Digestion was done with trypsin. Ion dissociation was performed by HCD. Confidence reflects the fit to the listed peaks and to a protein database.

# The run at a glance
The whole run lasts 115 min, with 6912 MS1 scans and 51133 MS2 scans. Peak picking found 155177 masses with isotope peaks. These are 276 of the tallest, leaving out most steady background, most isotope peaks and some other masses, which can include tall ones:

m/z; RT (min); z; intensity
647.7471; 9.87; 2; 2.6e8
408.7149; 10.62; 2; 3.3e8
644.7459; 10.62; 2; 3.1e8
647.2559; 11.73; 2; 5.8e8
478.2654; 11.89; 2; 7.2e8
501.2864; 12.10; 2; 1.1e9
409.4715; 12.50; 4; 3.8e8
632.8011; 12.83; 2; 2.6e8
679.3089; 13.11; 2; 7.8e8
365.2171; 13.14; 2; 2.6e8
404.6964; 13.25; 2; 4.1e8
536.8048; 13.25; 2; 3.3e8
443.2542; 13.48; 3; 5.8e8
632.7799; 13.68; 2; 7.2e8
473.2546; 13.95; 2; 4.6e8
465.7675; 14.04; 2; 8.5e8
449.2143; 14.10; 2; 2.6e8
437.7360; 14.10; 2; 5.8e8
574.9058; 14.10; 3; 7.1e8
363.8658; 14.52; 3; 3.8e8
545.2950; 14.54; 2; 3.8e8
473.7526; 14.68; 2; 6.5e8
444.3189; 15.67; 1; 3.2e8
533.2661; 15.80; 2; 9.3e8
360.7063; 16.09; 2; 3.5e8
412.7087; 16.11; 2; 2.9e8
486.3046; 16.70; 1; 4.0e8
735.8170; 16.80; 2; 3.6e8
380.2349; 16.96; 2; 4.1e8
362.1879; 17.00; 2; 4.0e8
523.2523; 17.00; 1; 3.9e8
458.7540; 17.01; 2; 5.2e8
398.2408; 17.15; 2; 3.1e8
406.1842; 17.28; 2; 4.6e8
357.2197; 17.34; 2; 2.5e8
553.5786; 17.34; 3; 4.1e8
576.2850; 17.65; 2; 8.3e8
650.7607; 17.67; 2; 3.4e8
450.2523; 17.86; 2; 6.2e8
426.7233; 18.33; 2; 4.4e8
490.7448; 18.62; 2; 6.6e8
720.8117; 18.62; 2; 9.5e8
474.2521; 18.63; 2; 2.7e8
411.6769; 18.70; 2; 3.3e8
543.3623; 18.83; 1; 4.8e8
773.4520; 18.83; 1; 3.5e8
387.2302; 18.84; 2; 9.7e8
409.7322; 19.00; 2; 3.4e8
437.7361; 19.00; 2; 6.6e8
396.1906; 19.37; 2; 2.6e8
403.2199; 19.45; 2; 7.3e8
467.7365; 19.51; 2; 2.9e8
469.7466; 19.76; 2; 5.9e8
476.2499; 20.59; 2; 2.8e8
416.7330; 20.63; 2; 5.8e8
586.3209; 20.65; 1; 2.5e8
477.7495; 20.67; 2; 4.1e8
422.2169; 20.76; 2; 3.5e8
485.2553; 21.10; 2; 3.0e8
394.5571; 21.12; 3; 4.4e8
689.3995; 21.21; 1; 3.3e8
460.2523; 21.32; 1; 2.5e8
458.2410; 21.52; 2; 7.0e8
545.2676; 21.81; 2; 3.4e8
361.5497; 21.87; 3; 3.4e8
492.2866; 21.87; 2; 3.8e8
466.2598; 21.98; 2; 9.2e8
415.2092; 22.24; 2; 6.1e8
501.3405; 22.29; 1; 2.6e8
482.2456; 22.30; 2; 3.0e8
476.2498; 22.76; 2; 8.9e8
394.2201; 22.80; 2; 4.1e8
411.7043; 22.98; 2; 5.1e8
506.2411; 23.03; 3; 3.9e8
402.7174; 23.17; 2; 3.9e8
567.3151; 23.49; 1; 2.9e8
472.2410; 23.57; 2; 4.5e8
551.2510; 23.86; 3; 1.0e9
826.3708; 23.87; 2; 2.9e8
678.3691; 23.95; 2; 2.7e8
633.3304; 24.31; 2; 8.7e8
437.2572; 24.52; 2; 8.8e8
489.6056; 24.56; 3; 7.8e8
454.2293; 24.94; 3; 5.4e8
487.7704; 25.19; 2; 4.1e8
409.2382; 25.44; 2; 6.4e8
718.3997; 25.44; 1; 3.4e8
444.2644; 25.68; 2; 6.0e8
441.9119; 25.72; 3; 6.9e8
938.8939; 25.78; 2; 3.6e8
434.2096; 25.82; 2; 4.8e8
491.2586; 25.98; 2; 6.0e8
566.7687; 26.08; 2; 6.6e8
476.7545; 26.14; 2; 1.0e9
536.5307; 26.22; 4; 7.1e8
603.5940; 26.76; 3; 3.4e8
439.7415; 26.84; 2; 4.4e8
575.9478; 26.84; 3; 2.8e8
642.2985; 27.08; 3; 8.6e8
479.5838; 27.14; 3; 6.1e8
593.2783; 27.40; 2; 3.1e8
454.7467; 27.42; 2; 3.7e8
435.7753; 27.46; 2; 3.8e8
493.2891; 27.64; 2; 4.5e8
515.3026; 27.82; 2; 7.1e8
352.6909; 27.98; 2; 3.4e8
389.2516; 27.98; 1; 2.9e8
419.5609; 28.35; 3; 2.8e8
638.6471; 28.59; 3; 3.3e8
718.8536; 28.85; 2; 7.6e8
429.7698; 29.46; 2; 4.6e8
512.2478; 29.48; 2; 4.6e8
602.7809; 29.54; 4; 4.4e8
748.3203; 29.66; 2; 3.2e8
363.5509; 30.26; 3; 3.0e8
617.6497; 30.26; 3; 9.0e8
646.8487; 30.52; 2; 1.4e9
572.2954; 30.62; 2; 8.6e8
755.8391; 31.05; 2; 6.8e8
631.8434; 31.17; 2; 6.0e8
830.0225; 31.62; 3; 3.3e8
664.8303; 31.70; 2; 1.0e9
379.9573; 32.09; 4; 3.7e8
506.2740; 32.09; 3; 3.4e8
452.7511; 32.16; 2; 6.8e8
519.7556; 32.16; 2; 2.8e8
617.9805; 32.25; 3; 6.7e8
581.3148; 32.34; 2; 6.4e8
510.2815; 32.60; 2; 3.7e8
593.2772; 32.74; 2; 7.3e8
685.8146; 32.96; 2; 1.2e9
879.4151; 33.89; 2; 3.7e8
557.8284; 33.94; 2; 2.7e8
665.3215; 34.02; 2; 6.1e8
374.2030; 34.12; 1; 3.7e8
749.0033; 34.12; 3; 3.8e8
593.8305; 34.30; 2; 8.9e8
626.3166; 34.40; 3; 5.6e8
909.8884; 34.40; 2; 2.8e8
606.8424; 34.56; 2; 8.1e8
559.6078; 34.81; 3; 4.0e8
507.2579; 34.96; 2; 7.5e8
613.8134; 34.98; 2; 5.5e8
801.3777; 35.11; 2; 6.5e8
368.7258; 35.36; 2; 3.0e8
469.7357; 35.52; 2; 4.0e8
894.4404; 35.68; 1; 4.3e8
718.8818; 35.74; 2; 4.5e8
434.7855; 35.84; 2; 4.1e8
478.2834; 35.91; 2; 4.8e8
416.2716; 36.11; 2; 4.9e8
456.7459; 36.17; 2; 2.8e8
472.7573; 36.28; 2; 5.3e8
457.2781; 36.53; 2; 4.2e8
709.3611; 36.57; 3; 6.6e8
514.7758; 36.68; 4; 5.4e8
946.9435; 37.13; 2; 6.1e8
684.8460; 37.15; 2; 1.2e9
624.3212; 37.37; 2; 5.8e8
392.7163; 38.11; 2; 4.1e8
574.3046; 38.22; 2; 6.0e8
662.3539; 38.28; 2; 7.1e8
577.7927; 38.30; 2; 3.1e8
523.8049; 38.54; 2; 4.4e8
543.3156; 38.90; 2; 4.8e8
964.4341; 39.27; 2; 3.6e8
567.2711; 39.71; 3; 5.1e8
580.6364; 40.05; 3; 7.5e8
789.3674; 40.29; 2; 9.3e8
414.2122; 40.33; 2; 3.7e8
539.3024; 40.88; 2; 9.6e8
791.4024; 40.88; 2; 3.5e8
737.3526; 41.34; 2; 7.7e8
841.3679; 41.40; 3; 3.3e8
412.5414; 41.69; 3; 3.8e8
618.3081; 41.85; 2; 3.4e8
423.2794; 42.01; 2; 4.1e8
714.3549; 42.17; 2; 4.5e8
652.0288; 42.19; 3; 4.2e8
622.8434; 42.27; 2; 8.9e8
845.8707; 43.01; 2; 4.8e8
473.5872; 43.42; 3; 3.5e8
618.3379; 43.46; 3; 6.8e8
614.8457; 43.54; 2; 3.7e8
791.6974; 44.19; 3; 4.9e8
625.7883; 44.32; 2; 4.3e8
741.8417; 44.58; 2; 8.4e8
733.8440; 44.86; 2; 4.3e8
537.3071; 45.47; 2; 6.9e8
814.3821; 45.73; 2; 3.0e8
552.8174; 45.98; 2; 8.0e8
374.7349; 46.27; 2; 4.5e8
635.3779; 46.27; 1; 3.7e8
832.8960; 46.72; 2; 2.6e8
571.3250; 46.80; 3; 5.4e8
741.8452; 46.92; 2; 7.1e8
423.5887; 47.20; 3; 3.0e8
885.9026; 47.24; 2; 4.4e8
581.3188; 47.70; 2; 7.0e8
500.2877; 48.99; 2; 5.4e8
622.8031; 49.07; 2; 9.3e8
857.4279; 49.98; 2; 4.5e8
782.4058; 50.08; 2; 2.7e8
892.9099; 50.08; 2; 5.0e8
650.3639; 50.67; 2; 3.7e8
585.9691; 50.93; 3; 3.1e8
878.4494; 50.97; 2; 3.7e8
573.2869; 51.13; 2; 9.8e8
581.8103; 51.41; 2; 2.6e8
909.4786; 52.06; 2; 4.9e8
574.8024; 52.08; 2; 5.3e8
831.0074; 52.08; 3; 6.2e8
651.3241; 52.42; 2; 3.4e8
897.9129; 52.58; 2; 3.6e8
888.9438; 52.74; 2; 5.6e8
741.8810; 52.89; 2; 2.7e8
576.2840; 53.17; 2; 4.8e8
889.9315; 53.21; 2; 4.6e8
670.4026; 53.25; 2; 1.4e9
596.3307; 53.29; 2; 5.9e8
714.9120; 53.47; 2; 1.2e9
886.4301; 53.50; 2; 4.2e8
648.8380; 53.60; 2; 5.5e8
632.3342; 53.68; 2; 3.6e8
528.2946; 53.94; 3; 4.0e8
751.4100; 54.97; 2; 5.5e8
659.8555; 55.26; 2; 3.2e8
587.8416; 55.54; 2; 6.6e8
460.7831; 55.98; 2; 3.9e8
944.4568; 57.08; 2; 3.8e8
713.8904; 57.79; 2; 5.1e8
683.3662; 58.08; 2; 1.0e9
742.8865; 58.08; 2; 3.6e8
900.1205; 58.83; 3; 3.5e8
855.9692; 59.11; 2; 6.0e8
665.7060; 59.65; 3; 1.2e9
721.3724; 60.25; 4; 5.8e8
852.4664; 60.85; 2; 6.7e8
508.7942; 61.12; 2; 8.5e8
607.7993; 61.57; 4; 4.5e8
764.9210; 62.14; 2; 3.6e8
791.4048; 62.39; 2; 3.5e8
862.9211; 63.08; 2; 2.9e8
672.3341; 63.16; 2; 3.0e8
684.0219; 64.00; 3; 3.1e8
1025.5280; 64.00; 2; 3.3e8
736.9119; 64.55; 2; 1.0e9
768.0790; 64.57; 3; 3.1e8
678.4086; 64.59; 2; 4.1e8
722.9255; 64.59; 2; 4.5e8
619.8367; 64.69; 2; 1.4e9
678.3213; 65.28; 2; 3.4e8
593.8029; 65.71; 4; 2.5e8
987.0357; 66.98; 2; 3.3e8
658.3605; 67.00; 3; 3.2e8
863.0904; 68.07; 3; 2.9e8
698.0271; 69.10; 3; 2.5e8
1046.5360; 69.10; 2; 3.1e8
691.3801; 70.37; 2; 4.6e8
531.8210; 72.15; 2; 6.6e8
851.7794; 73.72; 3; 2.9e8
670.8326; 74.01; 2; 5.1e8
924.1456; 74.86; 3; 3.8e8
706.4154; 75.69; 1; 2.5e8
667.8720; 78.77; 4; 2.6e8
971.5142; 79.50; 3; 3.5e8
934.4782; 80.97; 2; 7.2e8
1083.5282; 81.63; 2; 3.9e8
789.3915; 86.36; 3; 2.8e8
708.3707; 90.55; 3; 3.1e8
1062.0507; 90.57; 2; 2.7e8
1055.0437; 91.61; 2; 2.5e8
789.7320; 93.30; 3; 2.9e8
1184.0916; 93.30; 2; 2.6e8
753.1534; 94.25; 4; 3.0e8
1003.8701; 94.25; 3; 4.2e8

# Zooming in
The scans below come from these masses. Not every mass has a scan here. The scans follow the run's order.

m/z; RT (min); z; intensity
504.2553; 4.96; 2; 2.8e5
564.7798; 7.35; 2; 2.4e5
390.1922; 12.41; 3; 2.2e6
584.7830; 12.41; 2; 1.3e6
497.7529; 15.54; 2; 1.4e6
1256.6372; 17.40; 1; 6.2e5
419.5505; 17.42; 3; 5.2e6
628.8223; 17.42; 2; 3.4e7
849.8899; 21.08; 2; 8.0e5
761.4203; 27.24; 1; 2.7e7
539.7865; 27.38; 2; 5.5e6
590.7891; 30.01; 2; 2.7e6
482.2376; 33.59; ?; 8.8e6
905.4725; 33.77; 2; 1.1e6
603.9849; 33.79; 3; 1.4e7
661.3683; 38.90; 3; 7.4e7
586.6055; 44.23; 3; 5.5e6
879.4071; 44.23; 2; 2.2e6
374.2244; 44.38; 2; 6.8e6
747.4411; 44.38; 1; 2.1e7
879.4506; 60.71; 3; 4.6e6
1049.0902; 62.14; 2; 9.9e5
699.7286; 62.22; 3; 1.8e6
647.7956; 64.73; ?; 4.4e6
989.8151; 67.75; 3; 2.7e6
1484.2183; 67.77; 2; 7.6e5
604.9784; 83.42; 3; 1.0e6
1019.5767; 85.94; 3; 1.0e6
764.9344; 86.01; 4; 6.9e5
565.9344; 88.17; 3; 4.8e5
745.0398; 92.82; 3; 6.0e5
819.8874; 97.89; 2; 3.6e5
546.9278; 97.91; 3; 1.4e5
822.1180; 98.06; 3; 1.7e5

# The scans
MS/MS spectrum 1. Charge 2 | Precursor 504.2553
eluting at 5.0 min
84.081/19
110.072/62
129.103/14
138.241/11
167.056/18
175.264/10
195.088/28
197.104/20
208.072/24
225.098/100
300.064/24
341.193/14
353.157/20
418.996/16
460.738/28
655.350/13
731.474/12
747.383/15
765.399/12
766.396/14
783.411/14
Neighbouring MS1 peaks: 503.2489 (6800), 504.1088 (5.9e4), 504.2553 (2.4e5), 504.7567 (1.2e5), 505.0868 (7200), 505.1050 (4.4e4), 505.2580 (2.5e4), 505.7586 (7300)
Suggested sequence: SHQTNVGHK (0.99)
Fragment matches:
ion	m/z
b(2)	225.098
Imm-H	110.072
y(8)^2+	460.738
GH internal	195.088
a(2)	197.104
b(3)	353.157
Imm-K-17	84.081
y(7)	783.411
y(1)-18	129.103
y(3)	341.193
y(6)	655.350
y(7)-18	765.399

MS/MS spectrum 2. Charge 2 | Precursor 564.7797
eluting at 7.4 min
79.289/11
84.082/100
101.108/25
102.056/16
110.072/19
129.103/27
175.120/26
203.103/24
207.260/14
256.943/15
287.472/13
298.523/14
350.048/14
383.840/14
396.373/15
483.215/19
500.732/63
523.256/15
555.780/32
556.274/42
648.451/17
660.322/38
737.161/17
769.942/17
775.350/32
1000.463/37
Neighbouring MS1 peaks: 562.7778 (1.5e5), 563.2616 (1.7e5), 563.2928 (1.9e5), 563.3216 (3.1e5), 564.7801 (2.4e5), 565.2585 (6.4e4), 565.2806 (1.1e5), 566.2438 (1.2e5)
Suggested sequence: KPQDHSFNR (0.99)
Fragment matches:
ion	m/z
Imm-K-17	84.082
y(8)^2+	500.732
precursor-17^2+	556.274
y(5)	660.322
y(8)	1000.463
precursor-18^2+	555.780
y(6)	775.350
y(1)	175.120
a(1)	101.108
Imm-H	110.072
y(4)	523.256

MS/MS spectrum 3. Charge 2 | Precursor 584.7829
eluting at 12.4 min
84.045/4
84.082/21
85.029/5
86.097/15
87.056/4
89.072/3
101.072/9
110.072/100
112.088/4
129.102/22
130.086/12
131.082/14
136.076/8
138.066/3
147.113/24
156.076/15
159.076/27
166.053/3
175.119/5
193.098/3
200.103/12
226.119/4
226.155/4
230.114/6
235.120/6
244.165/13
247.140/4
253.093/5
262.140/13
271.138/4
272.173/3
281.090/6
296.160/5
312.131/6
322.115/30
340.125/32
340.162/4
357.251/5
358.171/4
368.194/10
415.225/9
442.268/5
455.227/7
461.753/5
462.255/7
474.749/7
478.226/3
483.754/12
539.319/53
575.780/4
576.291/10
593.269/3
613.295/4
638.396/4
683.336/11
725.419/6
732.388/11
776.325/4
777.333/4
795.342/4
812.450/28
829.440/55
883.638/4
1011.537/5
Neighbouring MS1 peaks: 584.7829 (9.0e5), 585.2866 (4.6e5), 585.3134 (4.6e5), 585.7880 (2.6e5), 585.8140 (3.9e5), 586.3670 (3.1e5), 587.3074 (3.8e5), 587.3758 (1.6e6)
Suggested sequence: SDHPGVNSLDK (0.99)
Fragment matches:
ion	m/z
Imm-H	110.072
y(8)	829.440
b(3)	340.125
b(3)-18	322.115
y(1)	147.113
y(1)-18	129.102
Imm-K-17	84.082
Imm-L/I	86.097
y(2)	262.140
y(1)-17	130.086
y(9)^2+	483.754
y(7)	732.388
PGVN internal	368.194
y(8)^2+	415.225
y(4)	462.255
y(9)-18^2+	474.749
PGVNS internal	455.227
a(3)	312.131
HP internal	235.120
DH internal	253.093
precursor-18^2+	575.780
Imm-N	87.056
GVNS internal	358.171
b(8)-18	776.325
GVN internal	271.138
b(6)	593.269

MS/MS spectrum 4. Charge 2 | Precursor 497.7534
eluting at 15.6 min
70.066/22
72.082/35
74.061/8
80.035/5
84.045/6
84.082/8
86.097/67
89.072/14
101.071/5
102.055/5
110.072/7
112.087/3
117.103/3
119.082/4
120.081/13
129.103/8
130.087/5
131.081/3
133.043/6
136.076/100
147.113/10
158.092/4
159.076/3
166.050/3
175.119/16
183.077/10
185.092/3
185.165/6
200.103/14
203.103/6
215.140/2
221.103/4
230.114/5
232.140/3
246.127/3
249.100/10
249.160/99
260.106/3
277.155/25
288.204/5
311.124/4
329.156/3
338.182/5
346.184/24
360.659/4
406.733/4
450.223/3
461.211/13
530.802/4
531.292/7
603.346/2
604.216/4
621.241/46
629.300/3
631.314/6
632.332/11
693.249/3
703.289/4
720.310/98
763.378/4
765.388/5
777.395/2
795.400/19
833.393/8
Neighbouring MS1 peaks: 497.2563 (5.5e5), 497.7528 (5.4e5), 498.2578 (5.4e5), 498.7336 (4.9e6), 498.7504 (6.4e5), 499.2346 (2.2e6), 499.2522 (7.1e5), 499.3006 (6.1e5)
Suggested sequence: AQYTGGELR (0.99)
Fragment matches:
ion	m/z
Imm-Y	136.076
Imm-L/I	86.097
y(7)	795.400
y(1)	175.119
b(2)	200.103
y(6)	632.332
b(2)-17	183.077
Imm-T	74.061
y(5)	531.292
Imm-E-18	84.045
y(2)	288.204
Imm-Q	101.071
Imm-E	102.055
y(1)-17	158.092
Imm-R-17	112.087
y(7)-18	777.395

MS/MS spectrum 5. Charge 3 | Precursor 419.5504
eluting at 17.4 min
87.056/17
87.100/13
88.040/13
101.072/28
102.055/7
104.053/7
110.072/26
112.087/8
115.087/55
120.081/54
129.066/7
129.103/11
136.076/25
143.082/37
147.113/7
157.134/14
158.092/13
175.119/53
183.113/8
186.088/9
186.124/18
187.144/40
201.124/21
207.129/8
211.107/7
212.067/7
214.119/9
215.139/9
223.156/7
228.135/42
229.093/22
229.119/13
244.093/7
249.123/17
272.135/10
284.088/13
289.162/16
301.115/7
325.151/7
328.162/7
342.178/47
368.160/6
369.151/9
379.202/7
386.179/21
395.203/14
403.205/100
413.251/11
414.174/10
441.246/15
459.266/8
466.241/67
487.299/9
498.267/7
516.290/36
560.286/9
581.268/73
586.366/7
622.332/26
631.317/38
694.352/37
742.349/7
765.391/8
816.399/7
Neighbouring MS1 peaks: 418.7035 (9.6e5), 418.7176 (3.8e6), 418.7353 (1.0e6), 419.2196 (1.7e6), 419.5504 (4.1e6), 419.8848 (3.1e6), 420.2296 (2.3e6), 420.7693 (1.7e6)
Suggested sequence: INNVGQDINNR (0.99)
Fragment matches:
ion	m/z
y(3)	403.205
y(1)	175.119
b(3)	342.178
b(2)	228.135
y(5)	631.317
y(4)	516.290
Imm-Q	101.072
y(3)-17	386.179
Imm-N	87.056
y(2)	289.162
b(4)	441.246
y(1)-17	158.092
Imm-D	88.040
a(4)	413.251
y(2)-17	272.135
Imm-R-17	112.087
y(7)	816.399
NNV internal	328.162
b(5)	498.267
y(6)-17	742.349
b(2)-17	211.107
b(3)-17	325.151
GQD internal	301.115
Likely also present: AALDAGYR, charge 2, m/z 418.72; its peaks: b(2) 143.082, y(3) 395.203, y(4) 466.241, y(5) 581.268, y(6) 694.352, y(7) 765.391

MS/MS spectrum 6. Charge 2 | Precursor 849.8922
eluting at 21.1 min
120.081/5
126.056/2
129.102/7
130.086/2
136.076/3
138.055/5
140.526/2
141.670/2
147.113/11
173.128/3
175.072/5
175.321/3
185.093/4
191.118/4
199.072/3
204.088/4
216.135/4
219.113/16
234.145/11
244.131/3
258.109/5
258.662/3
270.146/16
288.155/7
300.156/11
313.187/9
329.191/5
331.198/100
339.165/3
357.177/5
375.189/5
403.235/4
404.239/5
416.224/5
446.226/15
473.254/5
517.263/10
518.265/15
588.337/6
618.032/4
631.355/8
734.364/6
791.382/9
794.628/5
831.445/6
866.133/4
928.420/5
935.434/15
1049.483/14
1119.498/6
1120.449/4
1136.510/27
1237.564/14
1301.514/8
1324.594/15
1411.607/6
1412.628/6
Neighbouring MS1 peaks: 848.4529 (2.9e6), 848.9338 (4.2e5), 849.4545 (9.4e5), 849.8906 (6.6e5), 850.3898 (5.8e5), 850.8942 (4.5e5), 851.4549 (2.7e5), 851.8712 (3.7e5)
Suggested sequence: SSLSSTSNSGGGGGFSGPR (0.99)
Fragment matches:
ion	m/z
y(13)	1136.510
b(3)-18	270.146
y(11)	935.434
y(15)	1324.594
y(12)	1049.483
y(14)	1237.564
y(9)	791.382
b(3)	288.155
y(13)-17	1119.498
y(8)	734.364
y(16)	1411.607
b(2)	175.072
b(4)	375.189
y(4)	416.224
y(3)	329.191
b(4)-18	357.177
Imm-F	120.081

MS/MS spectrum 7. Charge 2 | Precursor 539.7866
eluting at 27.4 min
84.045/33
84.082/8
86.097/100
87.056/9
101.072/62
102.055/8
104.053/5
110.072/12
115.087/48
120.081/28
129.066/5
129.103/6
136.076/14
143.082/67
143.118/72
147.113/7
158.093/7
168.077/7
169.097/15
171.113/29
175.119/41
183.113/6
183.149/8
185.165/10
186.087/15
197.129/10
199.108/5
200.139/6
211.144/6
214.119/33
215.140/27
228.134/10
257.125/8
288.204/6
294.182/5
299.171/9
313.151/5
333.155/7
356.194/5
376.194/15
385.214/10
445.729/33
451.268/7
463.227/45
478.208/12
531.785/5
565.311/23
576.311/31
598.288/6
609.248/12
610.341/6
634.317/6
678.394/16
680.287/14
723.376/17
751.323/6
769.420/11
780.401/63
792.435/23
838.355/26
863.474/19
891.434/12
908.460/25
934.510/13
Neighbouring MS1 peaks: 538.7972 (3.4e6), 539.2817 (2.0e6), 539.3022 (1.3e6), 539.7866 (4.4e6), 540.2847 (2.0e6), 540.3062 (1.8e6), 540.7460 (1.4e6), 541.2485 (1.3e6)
Suggested sequence: AVQGFLSSNR (0.99)
Fragment matches:
ion	m/z
Imm-L/I	86.097
a(2)	143.118
y(7)	780.401
Imm-Q	101.072
y(4)	463.227
y(1)	175.119
Imm-Q-17	84.045
y(8)-18^2+	445.729
y(5)	576.311
b(2)	171.113
Imm-F	120.081
y(8)	908.460
y(6)	723.376
QG internal	186.087
y(3)	376.194
y(8)-17	891.434
VQ internal	228.134
b(3)	299.171
Imm-N	87.056
QGF internal	333.155
y(1)-17	158.093
VQ-28 internal	200.139
b(4)	356.194
Likely also present: EISAAMGMDR, charge 2, m/z 540.75; its peaks: y(4) 478.208, y(5) 609.248, y(6) 680.287, y(7) 751.323, y(8) 838.355

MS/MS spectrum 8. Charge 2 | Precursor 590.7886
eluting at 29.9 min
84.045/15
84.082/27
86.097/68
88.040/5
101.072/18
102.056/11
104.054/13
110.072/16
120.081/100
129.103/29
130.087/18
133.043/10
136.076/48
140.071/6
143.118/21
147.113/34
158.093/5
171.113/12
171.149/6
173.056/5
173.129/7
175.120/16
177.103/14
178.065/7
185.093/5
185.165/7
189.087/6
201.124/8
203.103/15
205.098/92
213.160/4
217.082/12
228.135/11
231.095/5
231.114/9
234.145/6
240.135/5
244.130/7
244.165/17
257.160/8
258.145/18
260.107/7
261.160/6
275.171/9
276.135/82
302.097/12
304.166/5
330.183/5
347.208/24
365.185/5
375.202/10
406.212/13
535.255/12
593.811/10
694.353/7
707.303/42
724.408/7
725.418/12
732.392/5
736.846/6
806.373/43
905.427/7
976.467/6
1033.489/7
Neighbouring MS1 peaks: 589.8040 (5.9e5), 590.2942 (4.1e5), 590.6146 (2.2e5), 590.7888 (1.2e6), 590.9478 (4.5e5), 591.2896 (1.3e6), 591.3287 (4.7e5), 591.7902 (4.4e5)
Suggested sequence: FGAVVGDEMQK (0.99)
Fragment matches:
ion	m/z
Imm-F	120.081
b(2)	205.098
b(3)	276.135
y(7)	806.373
y(6)	707.303
y(1)	147.113
y(1)-18	129.103
Imm-K-17	84.082
a(4)	347.208
AV-28 internal	143.118
Imm-Q	101.072
y(1)-17	130.087
y(2)-17	258.145
Imm-E-18	84.045
a(2)	177.103
Imm-M	104.054
y(3)	406.212
GDE internal	302.097
AV internal	171.113
y(4)	535.255
Imm-E	102.056
GAV internal	228.135
b(4)	375.202
y(2)	275.171
y(2)-18	257.160
y(10)	1033.489
MQ internal	260.107
GD internal	173.056
Imm-D	88.040

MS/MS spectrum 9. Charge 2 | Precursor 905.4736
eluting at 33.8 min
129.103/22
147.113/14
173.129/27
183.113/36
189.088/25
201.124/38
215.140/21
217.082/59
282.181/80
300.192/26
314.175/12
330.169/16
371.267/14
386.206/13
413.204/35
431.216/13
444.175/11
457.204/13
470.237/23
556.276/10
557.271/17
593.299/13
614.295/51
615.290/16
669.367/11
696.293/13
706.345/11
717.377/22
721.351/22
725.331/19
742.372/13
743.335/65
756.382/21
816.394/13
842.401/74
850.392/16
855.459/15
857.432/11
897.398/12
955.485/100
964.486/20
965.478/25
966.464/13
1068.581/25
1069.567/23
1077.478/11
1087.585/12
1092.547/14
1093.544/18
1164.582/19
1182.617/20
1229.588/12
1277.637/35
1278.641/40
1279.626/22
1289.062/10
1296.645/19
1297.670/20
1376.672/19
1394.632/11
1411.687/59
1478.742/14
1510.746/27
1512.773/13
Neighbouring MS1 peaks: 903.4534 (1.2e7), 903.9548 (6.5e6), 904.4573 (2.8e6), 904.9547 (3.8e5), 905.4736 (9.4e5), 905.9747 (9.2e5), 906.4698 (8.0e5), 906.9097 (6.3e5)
Suggested sequence: VTVVDNNIIVEGSHGEK (0.99)
Fragment matches:
ion	m/z
y(9)	955.485
b(3)-18	282.181
y(8)	842.401
y(7)	743.335
y(13)	1411.687
y(6)	614.295
y(12)-18	1278.641
b(2)	201.124
b(2)-18	183.113
y(14)	1510.746
a(2)	173.129
b(3)	300.192
y(10)	1068.581
y(4)	470.237
y(12)-17	1279.626
y(1)-18	129.103
y(11)	1182.617
y(7)-18	725.331
y(12)	1296.645
y(5)	557.271
b(8)	855.459
y(1)	147.113
b(7)	742.372
DNNI internal	457.204
y(13)^2+	706.345

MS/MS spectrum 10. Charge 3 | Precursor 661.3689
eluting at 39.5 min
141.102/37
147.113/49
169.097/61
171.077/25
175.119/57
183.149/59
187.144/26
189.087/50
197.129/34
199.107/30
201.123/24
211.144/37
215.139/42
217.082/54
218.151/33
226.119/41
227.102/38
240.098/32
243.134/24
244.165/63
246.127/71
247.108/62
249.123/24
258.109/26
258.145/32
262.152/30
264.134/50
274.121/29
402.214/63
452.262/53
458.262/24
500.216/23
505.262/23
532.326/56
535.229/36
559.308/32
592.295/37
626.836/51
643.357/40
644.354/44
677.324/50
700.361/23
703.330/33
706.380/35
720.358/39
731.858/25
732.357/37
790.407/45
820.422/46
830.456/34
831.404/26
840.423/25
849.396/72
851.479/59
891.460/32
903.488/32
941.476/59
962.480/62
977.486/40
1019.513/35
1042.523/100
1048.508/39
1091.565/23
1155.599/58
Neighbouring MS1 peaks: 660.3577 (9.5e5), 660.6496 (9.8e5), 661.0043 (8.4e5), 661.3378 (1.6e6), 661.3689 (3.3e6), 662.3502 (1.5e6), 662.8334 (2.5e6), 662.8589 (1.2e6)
Suggested sequence: RPGEIIANPQLITQGESR as its M+3 isotope (0.70)
Fragment matches:
ion	m/z
b(8)	851.479
y(1)	175.119
y(6)	677.324
y(7)	790.407
y(8)	903.488
y(2)	262.152

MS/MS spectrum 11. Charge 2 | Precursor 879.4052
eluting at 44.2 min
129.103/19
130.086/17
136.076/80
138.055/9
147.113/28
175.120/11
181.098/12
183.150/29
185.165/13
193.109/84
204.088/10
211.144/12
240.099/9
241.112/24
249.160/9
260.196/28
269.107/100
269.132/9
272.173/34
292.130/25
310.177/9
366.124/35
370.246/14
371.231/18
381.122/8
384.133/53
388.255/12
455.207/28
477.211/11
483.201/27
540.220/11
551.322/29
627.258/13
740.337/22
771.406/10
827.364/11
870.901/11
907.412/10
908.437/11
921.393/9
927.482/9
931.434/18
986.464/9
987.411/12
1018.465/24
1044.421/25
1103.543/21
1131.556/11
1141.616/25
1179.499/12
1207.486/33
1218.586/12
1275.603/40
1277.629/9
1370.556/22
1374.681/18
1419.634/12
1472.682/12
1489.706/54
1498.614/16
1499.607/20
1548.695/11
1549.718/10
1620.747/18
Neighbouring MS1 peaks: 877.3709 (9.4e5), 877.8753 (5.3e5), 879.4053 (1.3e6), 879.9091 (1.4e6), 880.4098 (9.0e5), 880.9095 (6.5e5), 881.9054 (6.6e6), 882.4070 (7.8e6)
Suggested sequence: HMDVGSLSC(+57.02)GYYQIK (0.99)
Fragment matches:
ion	m/z
b(2)	269.107
Imm-Y	136.076
y(13)	1489.706
b(3)	384.133
y(11)	1275.603
b(3)-18	366.124
b(11)	1207.486
y(4)	551.322
a(4)	455.207
y(1)	147.113
y(2)	260.196
b(4)	483.201
YQ internal	292.130
b(10)	1044.421
y(8)	1018.465
a(2)	241.112
b(12)	1370.556
b(7)	740.337
b(13) 13C	1499.607
y(1)-18	129.103
y(3)-17	371.231
y(12)	1374.681
y(7)	931.434
y(14)	1620.747
y(1)-17	130.086
b(13)	1498.614
y(3)-18	370.246
b(6)	627.258
y(13)-17	1472.682
b(9)	987.411
y(3)	388.255
a(11)	1179.499
y(10)	1218.586
b(8)	827.364
precursor-17^2+	870.901
b(5)	540.220
y(9)	1131.556
y(6)	771.406
C(+57.02)GY internal	381.122

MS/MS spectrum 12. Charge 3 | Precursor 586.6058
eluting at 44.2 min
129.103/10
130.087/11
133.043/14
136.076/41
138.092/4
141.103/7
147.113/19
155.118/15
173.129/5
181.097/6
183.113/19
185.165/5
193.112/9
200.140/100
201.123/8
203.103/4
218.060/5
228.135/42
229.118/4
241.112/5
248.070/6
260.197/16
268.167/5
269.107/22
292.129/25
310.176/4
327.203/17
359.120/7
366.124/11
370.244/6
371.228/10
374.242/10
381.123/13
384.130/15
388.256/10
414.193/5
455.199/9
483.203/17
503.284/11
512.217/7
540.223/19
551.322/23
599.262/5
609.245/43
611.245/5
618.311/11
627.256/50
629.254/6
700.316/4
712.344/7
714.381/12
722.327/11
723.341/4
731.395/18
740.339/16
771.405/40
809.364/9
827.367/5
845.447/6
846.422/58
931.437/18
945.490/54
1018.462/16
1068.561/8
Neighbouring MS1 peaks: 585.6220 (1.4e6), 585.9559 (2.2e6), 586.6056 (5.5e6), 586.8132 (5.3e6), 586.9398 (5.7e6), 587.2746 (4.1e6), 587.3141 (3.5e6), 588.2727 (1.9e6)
The same neutral mass as scan 11, at another charge and at about the same time. The peaks in common include scan 11's b(8), y(1), y(2), y(3), y(4), y(6), y(7) and y(8).
Suggested sequence: HMDVGSLSC(+57.02)GYYQIK (0.99)
Fragment matches:
ion	m/z
b(6)	627.256
b(6)-18	609.245
Imm-Y	136.076
y(6)	771.405
YQ internal	292.129
y(4)	551.322
b(2)	269.107
SL-18 internal	183.113
y(1)	147.113
b(5)	540.223
y(7)	931.437
b(4)	483.203
y(2)	260.197
b(7)	740.339
y(8)	1018.462
b(3)	384.130
Imm-C(cam)	133.043
C(+57.02)GY internal	381.123
y(5)	714.381
b(7)-18	722.327
b(3)-18	366.124
y(1)-17	130.087
y(3)-17	371.228
y(3)	388.256
y(1)-18	129.103
b(8)-18	809.364
SL internal	201.123
GYYQ internal	512.217
a(7)	712.344
SC(+57.02) internal	248.070
y(3)-18	370.244
a(2)	241.112
C(+57.02)G internal	218.060
SL-28 internal	173.129
b(8)^2+	414.193
b(8)	827.367
a(6)	599.262

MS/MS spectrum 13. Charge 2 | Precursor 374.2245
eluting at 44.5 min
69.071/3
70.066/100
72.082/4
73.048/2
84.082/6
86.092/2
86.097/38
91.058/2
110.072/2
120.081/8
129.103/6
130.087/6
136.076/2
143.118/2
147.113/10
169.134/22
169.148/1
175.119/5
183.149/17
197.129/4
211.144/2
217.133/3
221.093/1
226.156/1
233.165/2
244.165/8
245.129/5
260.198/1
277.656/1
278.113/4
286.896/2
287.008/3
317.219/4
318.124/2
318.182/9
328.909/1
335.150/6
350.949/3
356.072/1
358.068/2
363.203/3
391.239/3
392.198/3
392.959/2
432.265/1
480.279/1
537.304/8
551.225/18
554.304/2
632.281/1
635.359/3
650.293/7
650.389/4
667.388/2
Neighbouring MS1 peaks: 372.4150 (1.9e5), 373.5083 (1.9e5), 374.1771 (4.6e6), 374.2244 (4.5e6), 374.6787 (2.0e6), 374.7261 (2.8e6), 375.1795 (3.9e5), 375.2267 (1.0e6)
Suggested sequence: PIGYGIK (0.90)
Fragment matches:
ion	m/z
Imm-P	70.066
Imm-L/I	86.097
a(2)	183.149
y(1)	147.113
y(5)	537.304
y(1)-18	129.103
Imm-K-17	84.082
y(1)-17	130.087
y(3)	317.219
GYG internal	278.113
y(6)	650.389
Imm-Y	136.076
b(2)	211.144
GY internal	221.093
y(2)	260.198
y(4)	480.279

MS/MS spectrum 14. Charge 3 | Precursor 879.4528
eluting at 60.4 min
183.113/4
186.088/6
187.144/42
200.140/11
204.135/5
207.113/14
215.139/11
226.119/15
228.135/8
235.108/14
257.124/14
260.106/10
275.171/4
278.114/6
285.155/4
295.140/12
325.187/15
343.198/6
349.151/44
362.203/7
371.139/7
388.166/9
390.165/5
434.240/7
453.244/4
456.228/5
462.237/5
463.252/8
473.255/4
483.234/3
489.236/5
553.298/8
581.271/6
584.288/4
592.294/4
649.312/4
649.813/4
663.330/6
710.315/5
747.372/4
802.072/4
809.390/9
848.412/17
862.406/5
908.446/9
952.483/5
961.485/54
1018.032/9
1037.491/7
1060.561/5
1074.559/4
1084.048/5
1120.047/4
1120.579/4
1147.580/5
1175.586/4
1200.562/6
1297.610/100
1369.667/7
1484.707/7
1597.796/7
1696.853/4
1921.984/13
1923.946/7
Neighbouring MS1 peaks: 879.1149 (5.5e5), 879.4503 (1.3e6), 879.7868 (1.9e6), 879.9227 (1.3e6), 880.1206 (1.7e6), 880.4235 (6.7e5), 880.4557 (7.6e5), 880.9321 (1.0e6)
Suggested sequence: TIQGAMIPQVLDGHDVLGQAETSAGK (0.99)
Fragment matches:
ion	m/z
y(10)	961.485
a(2)	187.144
y(9)	848.412
b(3)-18	325.187
QGA internal	257.124
y(19)	1921.984
b(2)	215.139
GAM internal	260.106
y(20)^2+	1018.032
QGAM internal	388.166
PQVLD internal	553.298
y(5)	463.252
y(16)	1597.796
y(15)	1484.707
y(14)	1369.667
y(4)	362.203
y(7)	663.330
b(3)	343.198
y(2)	204.135
y(19)-18^2+	952.483
y(11)	1060.561
y(23)^2+	1147.580
y(12)	1175.586
y(17)	1696.853
b(5)-18	453.244
y(6)	592.294
b(6)-18	584.288
y(3)	275.171
Likely also present: AYNIPYEVVETSMSR, charge 2, m/z 879.92; its peaks: b(2) 235.108, b(3) 349.151, b(4) 462.237, y(5) 581.271, y(6) 710.315, y(8) 908.446, y(9) 1037.491, y(10) 1200.562, y(11) 1297.610

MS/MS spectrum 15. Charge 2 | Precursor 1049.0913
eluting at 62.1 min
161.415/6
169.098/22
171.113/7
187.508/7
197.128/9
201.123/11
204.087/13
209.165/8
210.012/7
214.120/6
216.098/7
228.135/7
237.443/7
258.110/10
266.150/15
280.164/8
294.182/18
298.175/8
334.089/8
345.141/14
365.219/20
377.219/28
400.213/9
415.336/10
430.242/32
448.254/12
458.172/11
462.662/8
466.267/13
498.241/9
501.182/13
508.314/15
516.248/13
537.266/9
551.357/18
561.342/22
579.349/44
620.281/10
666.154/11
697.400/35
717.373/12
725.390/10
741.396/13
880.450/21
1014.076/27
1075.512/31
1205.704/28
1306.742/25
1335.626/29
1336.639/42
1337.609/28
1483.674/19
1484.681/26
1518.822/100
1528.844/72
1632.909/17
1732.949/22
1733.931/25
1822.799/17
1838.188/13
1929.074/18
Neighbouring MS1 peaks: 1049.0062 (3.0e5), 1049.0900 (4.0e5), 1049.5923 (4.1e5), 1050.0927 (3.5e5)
Suggested sequence: APPVTLPDTPNIALPAVPASR (0.90)
Fragment matches:
ion	m/z
y(15)	1518.822
b(6)	579.349
y(7)	697.400
y(4)	430.242
y(12)	1205.704
y(13)	1306.742
b(6)-18	561.342
y(17)	1732.949
b(2)	169.098
b(4)	365.219
y(19)	1929.074
PPV internal	294.182
a(6)	551.357
b(3)	266.150
PPVTL internal	508.314
b(5)	466.267
b(5)-18	448.254
PVT-18 internal	280.164
PVT internal	298.175

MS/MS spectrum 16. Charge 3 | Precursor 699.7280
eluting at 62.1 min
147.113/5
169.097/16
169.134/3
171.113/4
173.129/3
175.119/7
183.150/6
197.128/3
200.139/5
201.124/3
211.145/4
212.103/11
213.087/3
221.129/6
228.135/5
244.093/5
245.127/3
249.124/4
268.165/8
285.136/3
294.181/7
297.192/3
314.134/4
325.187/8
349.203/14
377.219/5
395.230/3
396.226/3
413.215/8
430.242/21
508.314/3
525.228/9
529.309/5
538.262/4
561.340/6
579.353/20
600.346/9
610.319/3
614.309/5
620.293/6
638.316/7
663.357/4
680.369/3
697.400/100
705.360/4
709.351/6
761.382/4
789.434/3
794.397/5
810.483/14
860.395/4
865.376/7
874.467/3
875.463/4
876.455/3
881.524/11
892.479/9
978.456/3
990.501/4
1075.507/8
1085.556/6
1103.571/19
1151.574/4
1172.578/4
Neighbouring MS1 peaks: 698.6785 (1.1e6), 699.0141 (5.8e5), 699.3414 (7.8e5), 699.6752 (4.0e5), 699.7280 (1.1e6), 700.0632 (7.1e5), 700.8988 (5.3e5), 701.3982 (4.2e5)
Same neutral mass as scan 15, in a different charge state and at about the same time. Recurring here: that scan's b(2), b(6), y(4) and y(7).
Suggested sequence: APPVTLPDTPNIALPAVPASR (0.99)
Fragment matches:
ion	m/z
y(7)	697.400
y(4)	430.242
b(6)	579.353
b(11)	1103.571
b(2)	169.097
y(7)^2+	349.203
y(8)	810.483
y(9)	881.524
PN internal	212.103
y(6)	600.346
b(9)	892.479
PDTPN internal	525.228
y(4)-17	413.215
PNI internal	325.187
PAV internal	268.165
y(1)	175.119
PDTPNI internal	638.316
PPV internal	294.181
LP-28 internal	183.150
b(6)-18	561.340
b(11)-18	1085.556
NI internal	228.135
y(5)	529.309
NI-28 internal	200.139
AV internal	171.113
LP internal	211.145
PDT internal	314.134
PD internal	213.087
b(9)-18	874.467
VT internal	201.124
PNIA internal	396.226
VT-28 internal	173.129
PPVT internal	395.230
y(7)-17	680.369
PV internal	197.128
PPVTL internal	508.314
y(2)-17	245.127
PV-28 internal	169.134

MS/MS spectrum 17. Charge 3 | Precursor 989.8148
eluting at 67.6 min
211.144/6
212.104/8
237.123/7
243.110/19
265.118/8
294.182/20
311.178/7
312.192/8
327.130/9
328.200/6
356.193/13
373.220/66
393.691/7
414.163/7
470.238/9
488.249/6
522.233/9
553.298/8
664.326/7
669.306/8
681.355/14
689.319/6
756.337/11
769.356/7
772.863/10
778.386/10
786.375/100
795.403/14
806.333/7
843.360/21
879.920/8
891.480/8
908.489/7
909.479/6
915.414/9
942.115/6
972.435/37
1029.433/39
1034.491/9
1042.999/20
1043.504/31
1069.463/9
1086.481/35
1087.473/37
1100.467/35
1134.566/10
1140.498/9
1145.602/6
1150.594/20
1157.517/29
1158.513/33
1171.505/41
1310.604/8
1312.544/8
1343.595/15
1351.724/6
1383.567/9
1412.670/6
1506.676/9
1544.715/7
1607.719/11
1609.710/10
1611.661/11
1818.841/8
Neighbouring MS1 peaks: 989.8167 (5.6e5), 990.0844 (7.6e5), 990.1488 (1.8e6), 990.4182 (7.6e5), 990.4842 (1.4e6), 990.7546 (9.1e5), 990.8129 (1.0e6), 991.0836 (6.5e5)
Suggested sequence: GQGINPDLLNQPITYWANGEPSNDPTR (0.99)
Fragment matches:
ion	m/z
y(7)	786.375
y(3)	373.220
y(9)	972.435
y(10)	1086.481
y(11) 13C	1158.513
y(11)	1157.517
PIT-18 internal	294.182
b(11)	1150.594
b(3)	243.110
y(12)	1343.595
PDLLNQ internal	681.355
b(8)	795.403
b(4)	356.193
y(14)	1607.719
b(8)-17	778.386
y(20)-18^2+	1134.566
y(10)-17	1069.463
y(11)-17	1140.498
NPD internal	327.130
y(8)	915.414
b(5)	470.238
y(13)	1506.676
TYWA internal	522.233
PDLLN internal	553.298
PIT internal	312.192
NP internal	212.104
TY internal	265.118
y(7)-17	769.356
PSND internal	414.163
TY-28 internal	237.123
y(7)^2+	393.691
b(9)	908.489
a(4)	328.200
y(4)	488.249
PI internal	211.144
y(6)	689.319

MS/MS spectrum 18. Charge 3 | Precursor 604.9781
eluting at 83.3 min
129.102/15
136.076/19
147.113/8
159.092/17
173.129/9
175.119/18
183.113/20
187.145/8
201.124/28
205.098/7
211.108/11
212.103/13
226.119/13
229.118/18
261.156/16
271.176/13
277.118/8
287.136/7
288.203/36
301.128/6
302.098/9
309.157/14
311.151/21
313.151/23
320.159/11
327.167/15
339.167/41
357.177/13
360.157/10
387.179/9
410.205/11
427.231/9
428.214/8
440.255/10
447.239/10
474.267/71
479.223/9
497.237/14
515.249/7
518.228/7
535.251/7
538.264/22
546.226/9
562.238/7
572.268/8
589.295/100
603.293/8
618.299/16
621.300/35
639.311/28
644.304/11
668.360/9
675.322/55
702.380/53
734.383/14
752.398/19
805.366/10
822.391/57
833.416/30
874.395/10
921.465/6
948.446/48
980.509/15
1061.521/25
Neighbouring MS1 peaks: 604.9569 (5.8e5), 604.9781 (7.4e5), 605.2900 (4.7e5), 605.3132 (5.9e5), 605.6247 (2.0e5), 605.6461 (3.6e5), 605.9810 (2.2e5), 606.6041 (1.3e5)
Suggested sequence: PNTPQTLLDMIDGELR (0.99)
Fragment matches:
ion	m/z
y(5)	589.295
y(4)	474.267
y(6)	702.380
y(8)	948.446
y(2)	288.203
b(6)-18	621.300
y(7)	833.416
LD-28 internal	201.124
b(6)	639.311
b(3)	313.151
b(5)	538.264
b(7)	752.398
y(1)	175.119
LD internal	229.118
b(9)	980.509
TPQ internal	327.167
b(7)-18	734.383
TPQ-18 internal	309.157
b(2)	212.103
PQ internal	226.119
y(2)-17	271.176
b(4)	410.205
LDM internal	360.157
PQTL internal	440.255
DGE internal	302.098
PQTLLD internal	668.360
y(5)-17	572.268
TPQT internal	428.214

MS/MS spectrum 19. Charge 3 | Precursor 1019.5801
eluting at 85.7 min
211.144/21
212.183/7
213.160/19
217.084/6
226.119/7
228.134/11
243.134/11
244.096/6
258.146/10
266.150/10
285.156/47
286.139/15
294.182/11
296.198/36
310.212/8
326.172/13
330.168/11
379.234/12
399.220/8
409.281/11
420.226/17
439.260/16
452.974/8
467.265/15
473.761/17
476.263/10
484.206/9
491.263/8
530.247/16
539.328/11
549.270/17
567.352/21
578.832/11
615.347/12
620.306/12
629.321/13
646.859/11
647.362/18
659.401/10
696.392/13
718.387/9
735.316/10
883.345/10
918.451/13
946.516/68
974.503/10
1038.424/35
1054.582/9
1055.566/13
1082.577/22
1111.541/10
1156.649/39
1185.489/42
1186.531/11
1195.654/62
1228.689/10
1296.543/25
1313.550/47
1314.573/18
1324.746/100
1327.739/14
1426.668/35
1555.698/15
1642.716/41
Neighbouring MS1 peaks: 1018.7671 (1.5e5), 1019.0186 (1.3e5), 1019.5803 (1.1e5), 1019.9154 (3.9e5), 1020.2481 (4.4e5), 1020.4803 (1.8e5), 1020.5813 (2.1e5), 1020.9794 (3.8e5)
Suggested sequence: VATEEVKPVEIPVVLEPAPLPAINAWFK (0.90)
Fragment matches:
ion	m/z
y(12)	1324.746
y(8)	946.516
b(11)	1195.654
y(10)	1156.649
PVV internal	296.198
b(10)	1082.577
b(12)^2+ 13C	647.362
y(8)^2+	473.761
b(5)	530.247
PAINA internal	467.265
b(13)^2+	696.392
PVE internal	326.172
b(6)	629.321
PAPL internal	379.234
b(12)^2+	646.859
IPVV internal	409.281
y(2)	294.182
y(10)^2+	578.832
PAP internal	266.150
a(10)	1054.582
y(13)-18^2+	718.387
IPV internal	310.212

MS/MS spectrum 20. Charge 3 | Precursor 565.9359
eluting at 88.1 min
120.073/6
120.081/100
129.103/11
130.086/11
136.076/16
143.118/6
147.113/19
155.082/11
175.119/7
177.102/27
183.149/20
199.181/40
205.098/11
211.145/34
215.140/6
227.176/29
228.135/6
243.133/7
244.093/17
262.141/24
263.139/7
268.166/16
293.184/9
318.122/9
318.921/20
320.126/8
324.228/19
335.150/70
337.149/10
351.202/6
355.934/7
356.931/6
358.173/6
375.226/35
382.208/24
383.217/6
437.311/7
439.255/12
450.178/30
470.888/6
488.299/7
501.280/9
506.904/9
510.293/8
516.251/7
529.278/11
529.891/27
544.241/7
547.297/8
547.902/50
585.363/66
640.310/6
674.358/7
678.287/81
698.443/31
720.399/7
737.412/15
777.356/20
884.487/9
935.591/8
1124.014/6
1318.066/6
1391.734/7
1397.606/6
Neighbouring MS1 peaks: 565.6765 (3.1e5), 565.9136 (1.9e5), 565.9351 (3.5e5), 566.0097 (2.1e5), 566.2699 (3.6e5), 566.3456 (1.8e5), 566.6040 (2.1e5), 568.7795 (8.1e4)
Suggested sequence: GFDQLLNMVLDDC(+57.02)R (0.99)
Fragment matches:
ion	m/z
Imm-F	120.081
y(5)	678.287
y(2)	335.150
y(3)	450.178
a(2)	177.102
y(6)	777.356
b(2)	205.098
y(2)-17	318.122
b(3)	320.126
b(6)	674.358
b(5)-17	544.241
y(1)	175.119
Likely also present: ILEPGLNFLLPIIDK, charge 3, m/z 565.68; its peaks: y(1) 147.113, b(2) 227.176, y(2) 262.141, y(3) 375.226, b(5) 510.293, y(5) 585.363, y(6) 698.443, b(8) 884.487

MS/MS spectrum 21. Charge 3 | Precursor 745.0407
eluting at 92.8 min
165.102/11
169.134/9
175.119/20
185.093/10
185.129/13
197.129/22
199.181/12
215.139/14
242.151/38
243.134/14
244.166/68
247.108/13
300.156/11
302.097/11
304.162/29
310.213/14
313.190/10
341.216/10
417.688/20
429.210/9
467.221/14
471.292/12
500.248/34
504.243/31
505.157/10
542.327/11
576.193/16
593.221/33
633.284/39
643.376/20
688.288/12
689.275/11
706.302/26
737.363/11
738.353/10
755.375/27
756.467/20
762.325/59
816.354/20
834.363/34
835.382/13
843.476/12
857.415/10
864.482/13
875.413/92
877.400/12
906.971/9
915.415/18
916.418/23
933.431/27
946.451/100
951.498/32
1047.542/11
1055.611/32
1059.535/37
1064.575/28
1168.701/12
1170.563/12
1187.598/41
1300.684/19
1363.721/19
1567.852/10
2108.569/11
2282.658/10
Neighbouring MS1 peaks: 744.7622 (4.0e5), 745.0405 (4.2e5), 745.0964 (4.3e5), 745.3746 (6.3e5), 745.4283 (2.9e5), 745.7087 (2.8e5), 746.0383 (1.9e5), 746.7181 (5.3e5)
Suggested sequence: QYDDAIQVLQLALEEAEER (0.99)
Fragment matches:
ion	m/z
y(8)	946.451
y(7)	875.413
y(6)	762.325
y(10)	1187.598
y(5)	633.284
IQ internal	242.151
y(9)	1059.535
b(7)	834.363
b(5)	593.221
y(4)	504.243
y(2)	304.162
b(8)	933.431
b(6)	706.302
y(1)	175.119
b(7)-18	816.354
y(11)	1300.684
b(8)-18	915.415
b(5)-17	576.193
LE-28 internal	215.139
LE internal	243.134
AI internal	185.129
y(10)-17	1170.563
b(6)-18	688.288
b(6)-17	689.275
DAI internal	300.156
DDA internal	302.097
IQV internal	341.216
AIQ internal	313.190
b(4)-17	505.157
y(7)-18^2+	429.210

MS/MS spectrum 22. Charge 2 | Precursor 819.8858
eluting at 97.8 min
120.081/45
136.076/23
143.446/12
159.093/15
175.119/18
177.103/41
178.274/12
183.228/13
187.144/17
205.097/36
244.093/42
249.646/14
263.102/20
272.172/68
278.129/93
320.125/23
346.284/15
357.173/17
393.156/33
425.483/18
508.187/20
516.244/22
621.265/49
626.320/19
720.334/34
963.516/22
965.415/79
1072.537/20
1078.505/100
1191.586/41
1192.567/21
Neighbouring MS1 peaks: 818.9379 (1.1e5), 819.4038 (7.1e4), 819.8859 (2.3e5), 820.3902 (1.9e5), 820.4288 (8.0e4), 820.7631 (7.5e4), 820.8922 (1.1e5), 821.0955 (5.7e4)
Compared with scan 20, the neutral mass is about 57.03 Da lighter. Shared peaks include that scan's b(2), b(3) and y(1). Shifted by that mass: scan 20's y(2) to 278.129, y(3) to 393.156, y(5) to 621.265, y(6) to 720.334.
Suggested sequence: GFDQLLNMVLDDCR (0.99)
Fragment matches:
ion	m/z
y(9)	1078.505
y(2)	278.129
y(8)	965.415
y(5)	621.265
Imm-F	120.081
DQ internal	244.093
y(10)	1191.586
a(2)	177.103
b(2)	205.097
y(6)	720.334
y(3)	393.156
b(3)	320.125
FD internal	263.102
y(4)	508.187
y(1)	175.119

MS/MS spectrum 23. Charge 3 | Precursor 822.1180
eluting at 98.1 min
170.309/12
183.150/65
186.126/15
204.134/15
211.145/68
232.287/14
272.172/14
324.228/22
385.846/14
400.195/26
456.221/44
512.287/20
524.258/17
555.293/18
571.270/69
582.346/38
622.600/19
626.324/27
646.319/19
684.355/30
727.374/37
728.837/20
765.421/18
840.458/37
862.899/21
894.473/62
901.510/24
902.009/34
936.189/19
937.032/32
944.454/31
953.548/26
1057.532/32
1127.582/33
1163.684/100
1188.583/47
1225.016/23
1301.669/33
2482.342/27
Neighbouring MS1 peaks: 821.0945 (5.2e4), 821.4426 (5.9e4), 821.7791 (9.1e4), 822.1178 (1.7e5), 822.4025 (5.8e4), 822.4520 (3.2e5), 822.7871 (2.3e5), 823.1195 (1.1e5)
Suggested sequence: IPPGFPGVEYMLPLLLTAVHDGK (0.95)
Fragment matches:
ion	m/z
y(11)	1163.684
b(2)	211.145
a(2)	183.150
b(9)	894.473
b(11)	1188.583
y(4)	456.221
y(11)^2+	582.346
y(7)	727.374
y(8)	840.458
b(12)	1301.669
y(21)^2+	1127.582
b(10)	1057.532
y(6)	626.324
y(9)	953.548
LPL internal	324.228
b(5)	512.287
y(5)	555.293
b(8)	765.421
y(2)	204.134

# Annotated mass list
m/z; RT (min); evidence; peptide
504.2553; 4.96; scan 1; SHQTNVGHK
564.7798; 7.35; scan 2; KPQDHSFNR
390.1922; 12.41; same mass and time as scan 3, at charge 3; SDHPGVNSLDK
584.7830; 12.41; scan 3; SDHPGVNSLDK
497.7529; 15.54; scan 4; AQYTGGELR
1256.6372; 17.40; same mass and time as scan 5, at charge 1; INNVGQDINNR
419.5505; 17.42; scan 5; INNVGQDINNR
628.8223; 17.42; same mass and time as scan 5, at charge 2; INNVGQDINNR
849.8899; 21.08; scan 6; SSLSSTSNSGGGGGFSGPR
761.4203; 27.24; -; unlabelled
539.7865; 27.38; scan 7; AVQGFLSSNR
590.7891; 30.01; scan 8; FGAVVGDEMQK
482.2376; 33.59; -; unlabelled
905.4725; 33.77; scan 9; VTVVDNNIIVEGSHGEK
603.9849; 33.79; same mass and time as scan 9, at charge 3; VTVVDNNIIVEGSHGEK
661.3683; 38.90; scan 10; RPGEIIANPQLITQGESR as its M+3 isotope (uncertain)
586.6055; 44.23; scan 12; HMDVGSLSC(+57.02)GYYQIK
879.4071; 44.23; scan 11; HMDVGSLSC(+57.02)GYYQIK
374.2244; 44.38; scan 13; PIGYGIK
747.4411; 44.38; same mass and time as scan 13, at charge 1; PIGYGIK
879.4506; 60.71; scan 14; TIQGAMIPQVLDGHDVLGQAETSAGK
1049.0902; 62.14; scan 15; APPVTLPDTPNIALPAVPASR
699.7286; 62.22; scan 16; APPVTLPDTPNIALPAVPASR
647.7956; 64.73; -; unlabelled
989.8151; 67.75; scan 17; GQGINPDLLNQPITYWANGEPSNDPTR
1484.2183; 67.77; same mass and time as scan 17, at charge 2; GQGINPDLLNQPITYWANGEPSNDPTR
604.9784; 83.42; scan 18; PNTPQTLLDMIDGELR
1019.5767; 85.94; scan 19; VATEEVKPVEIPVVLEPAPLPAINAWFK
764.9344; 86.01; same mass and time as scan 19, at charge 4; VATEEVKPVEIPVVLEPAPLPAINAWFK
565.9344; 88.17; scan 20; GFDQLLNMVLDDC(+57.02)R
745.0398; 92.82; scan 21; QYDDAIQVLQLALEEAEER
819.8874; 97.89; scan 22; GFDQLLNMVLDDCR
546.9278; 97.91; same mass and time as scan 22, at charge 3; GFDQLLNMVLDDCR
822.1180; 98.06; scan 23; IPPGFPGVEYMLPLLLTAVHDGK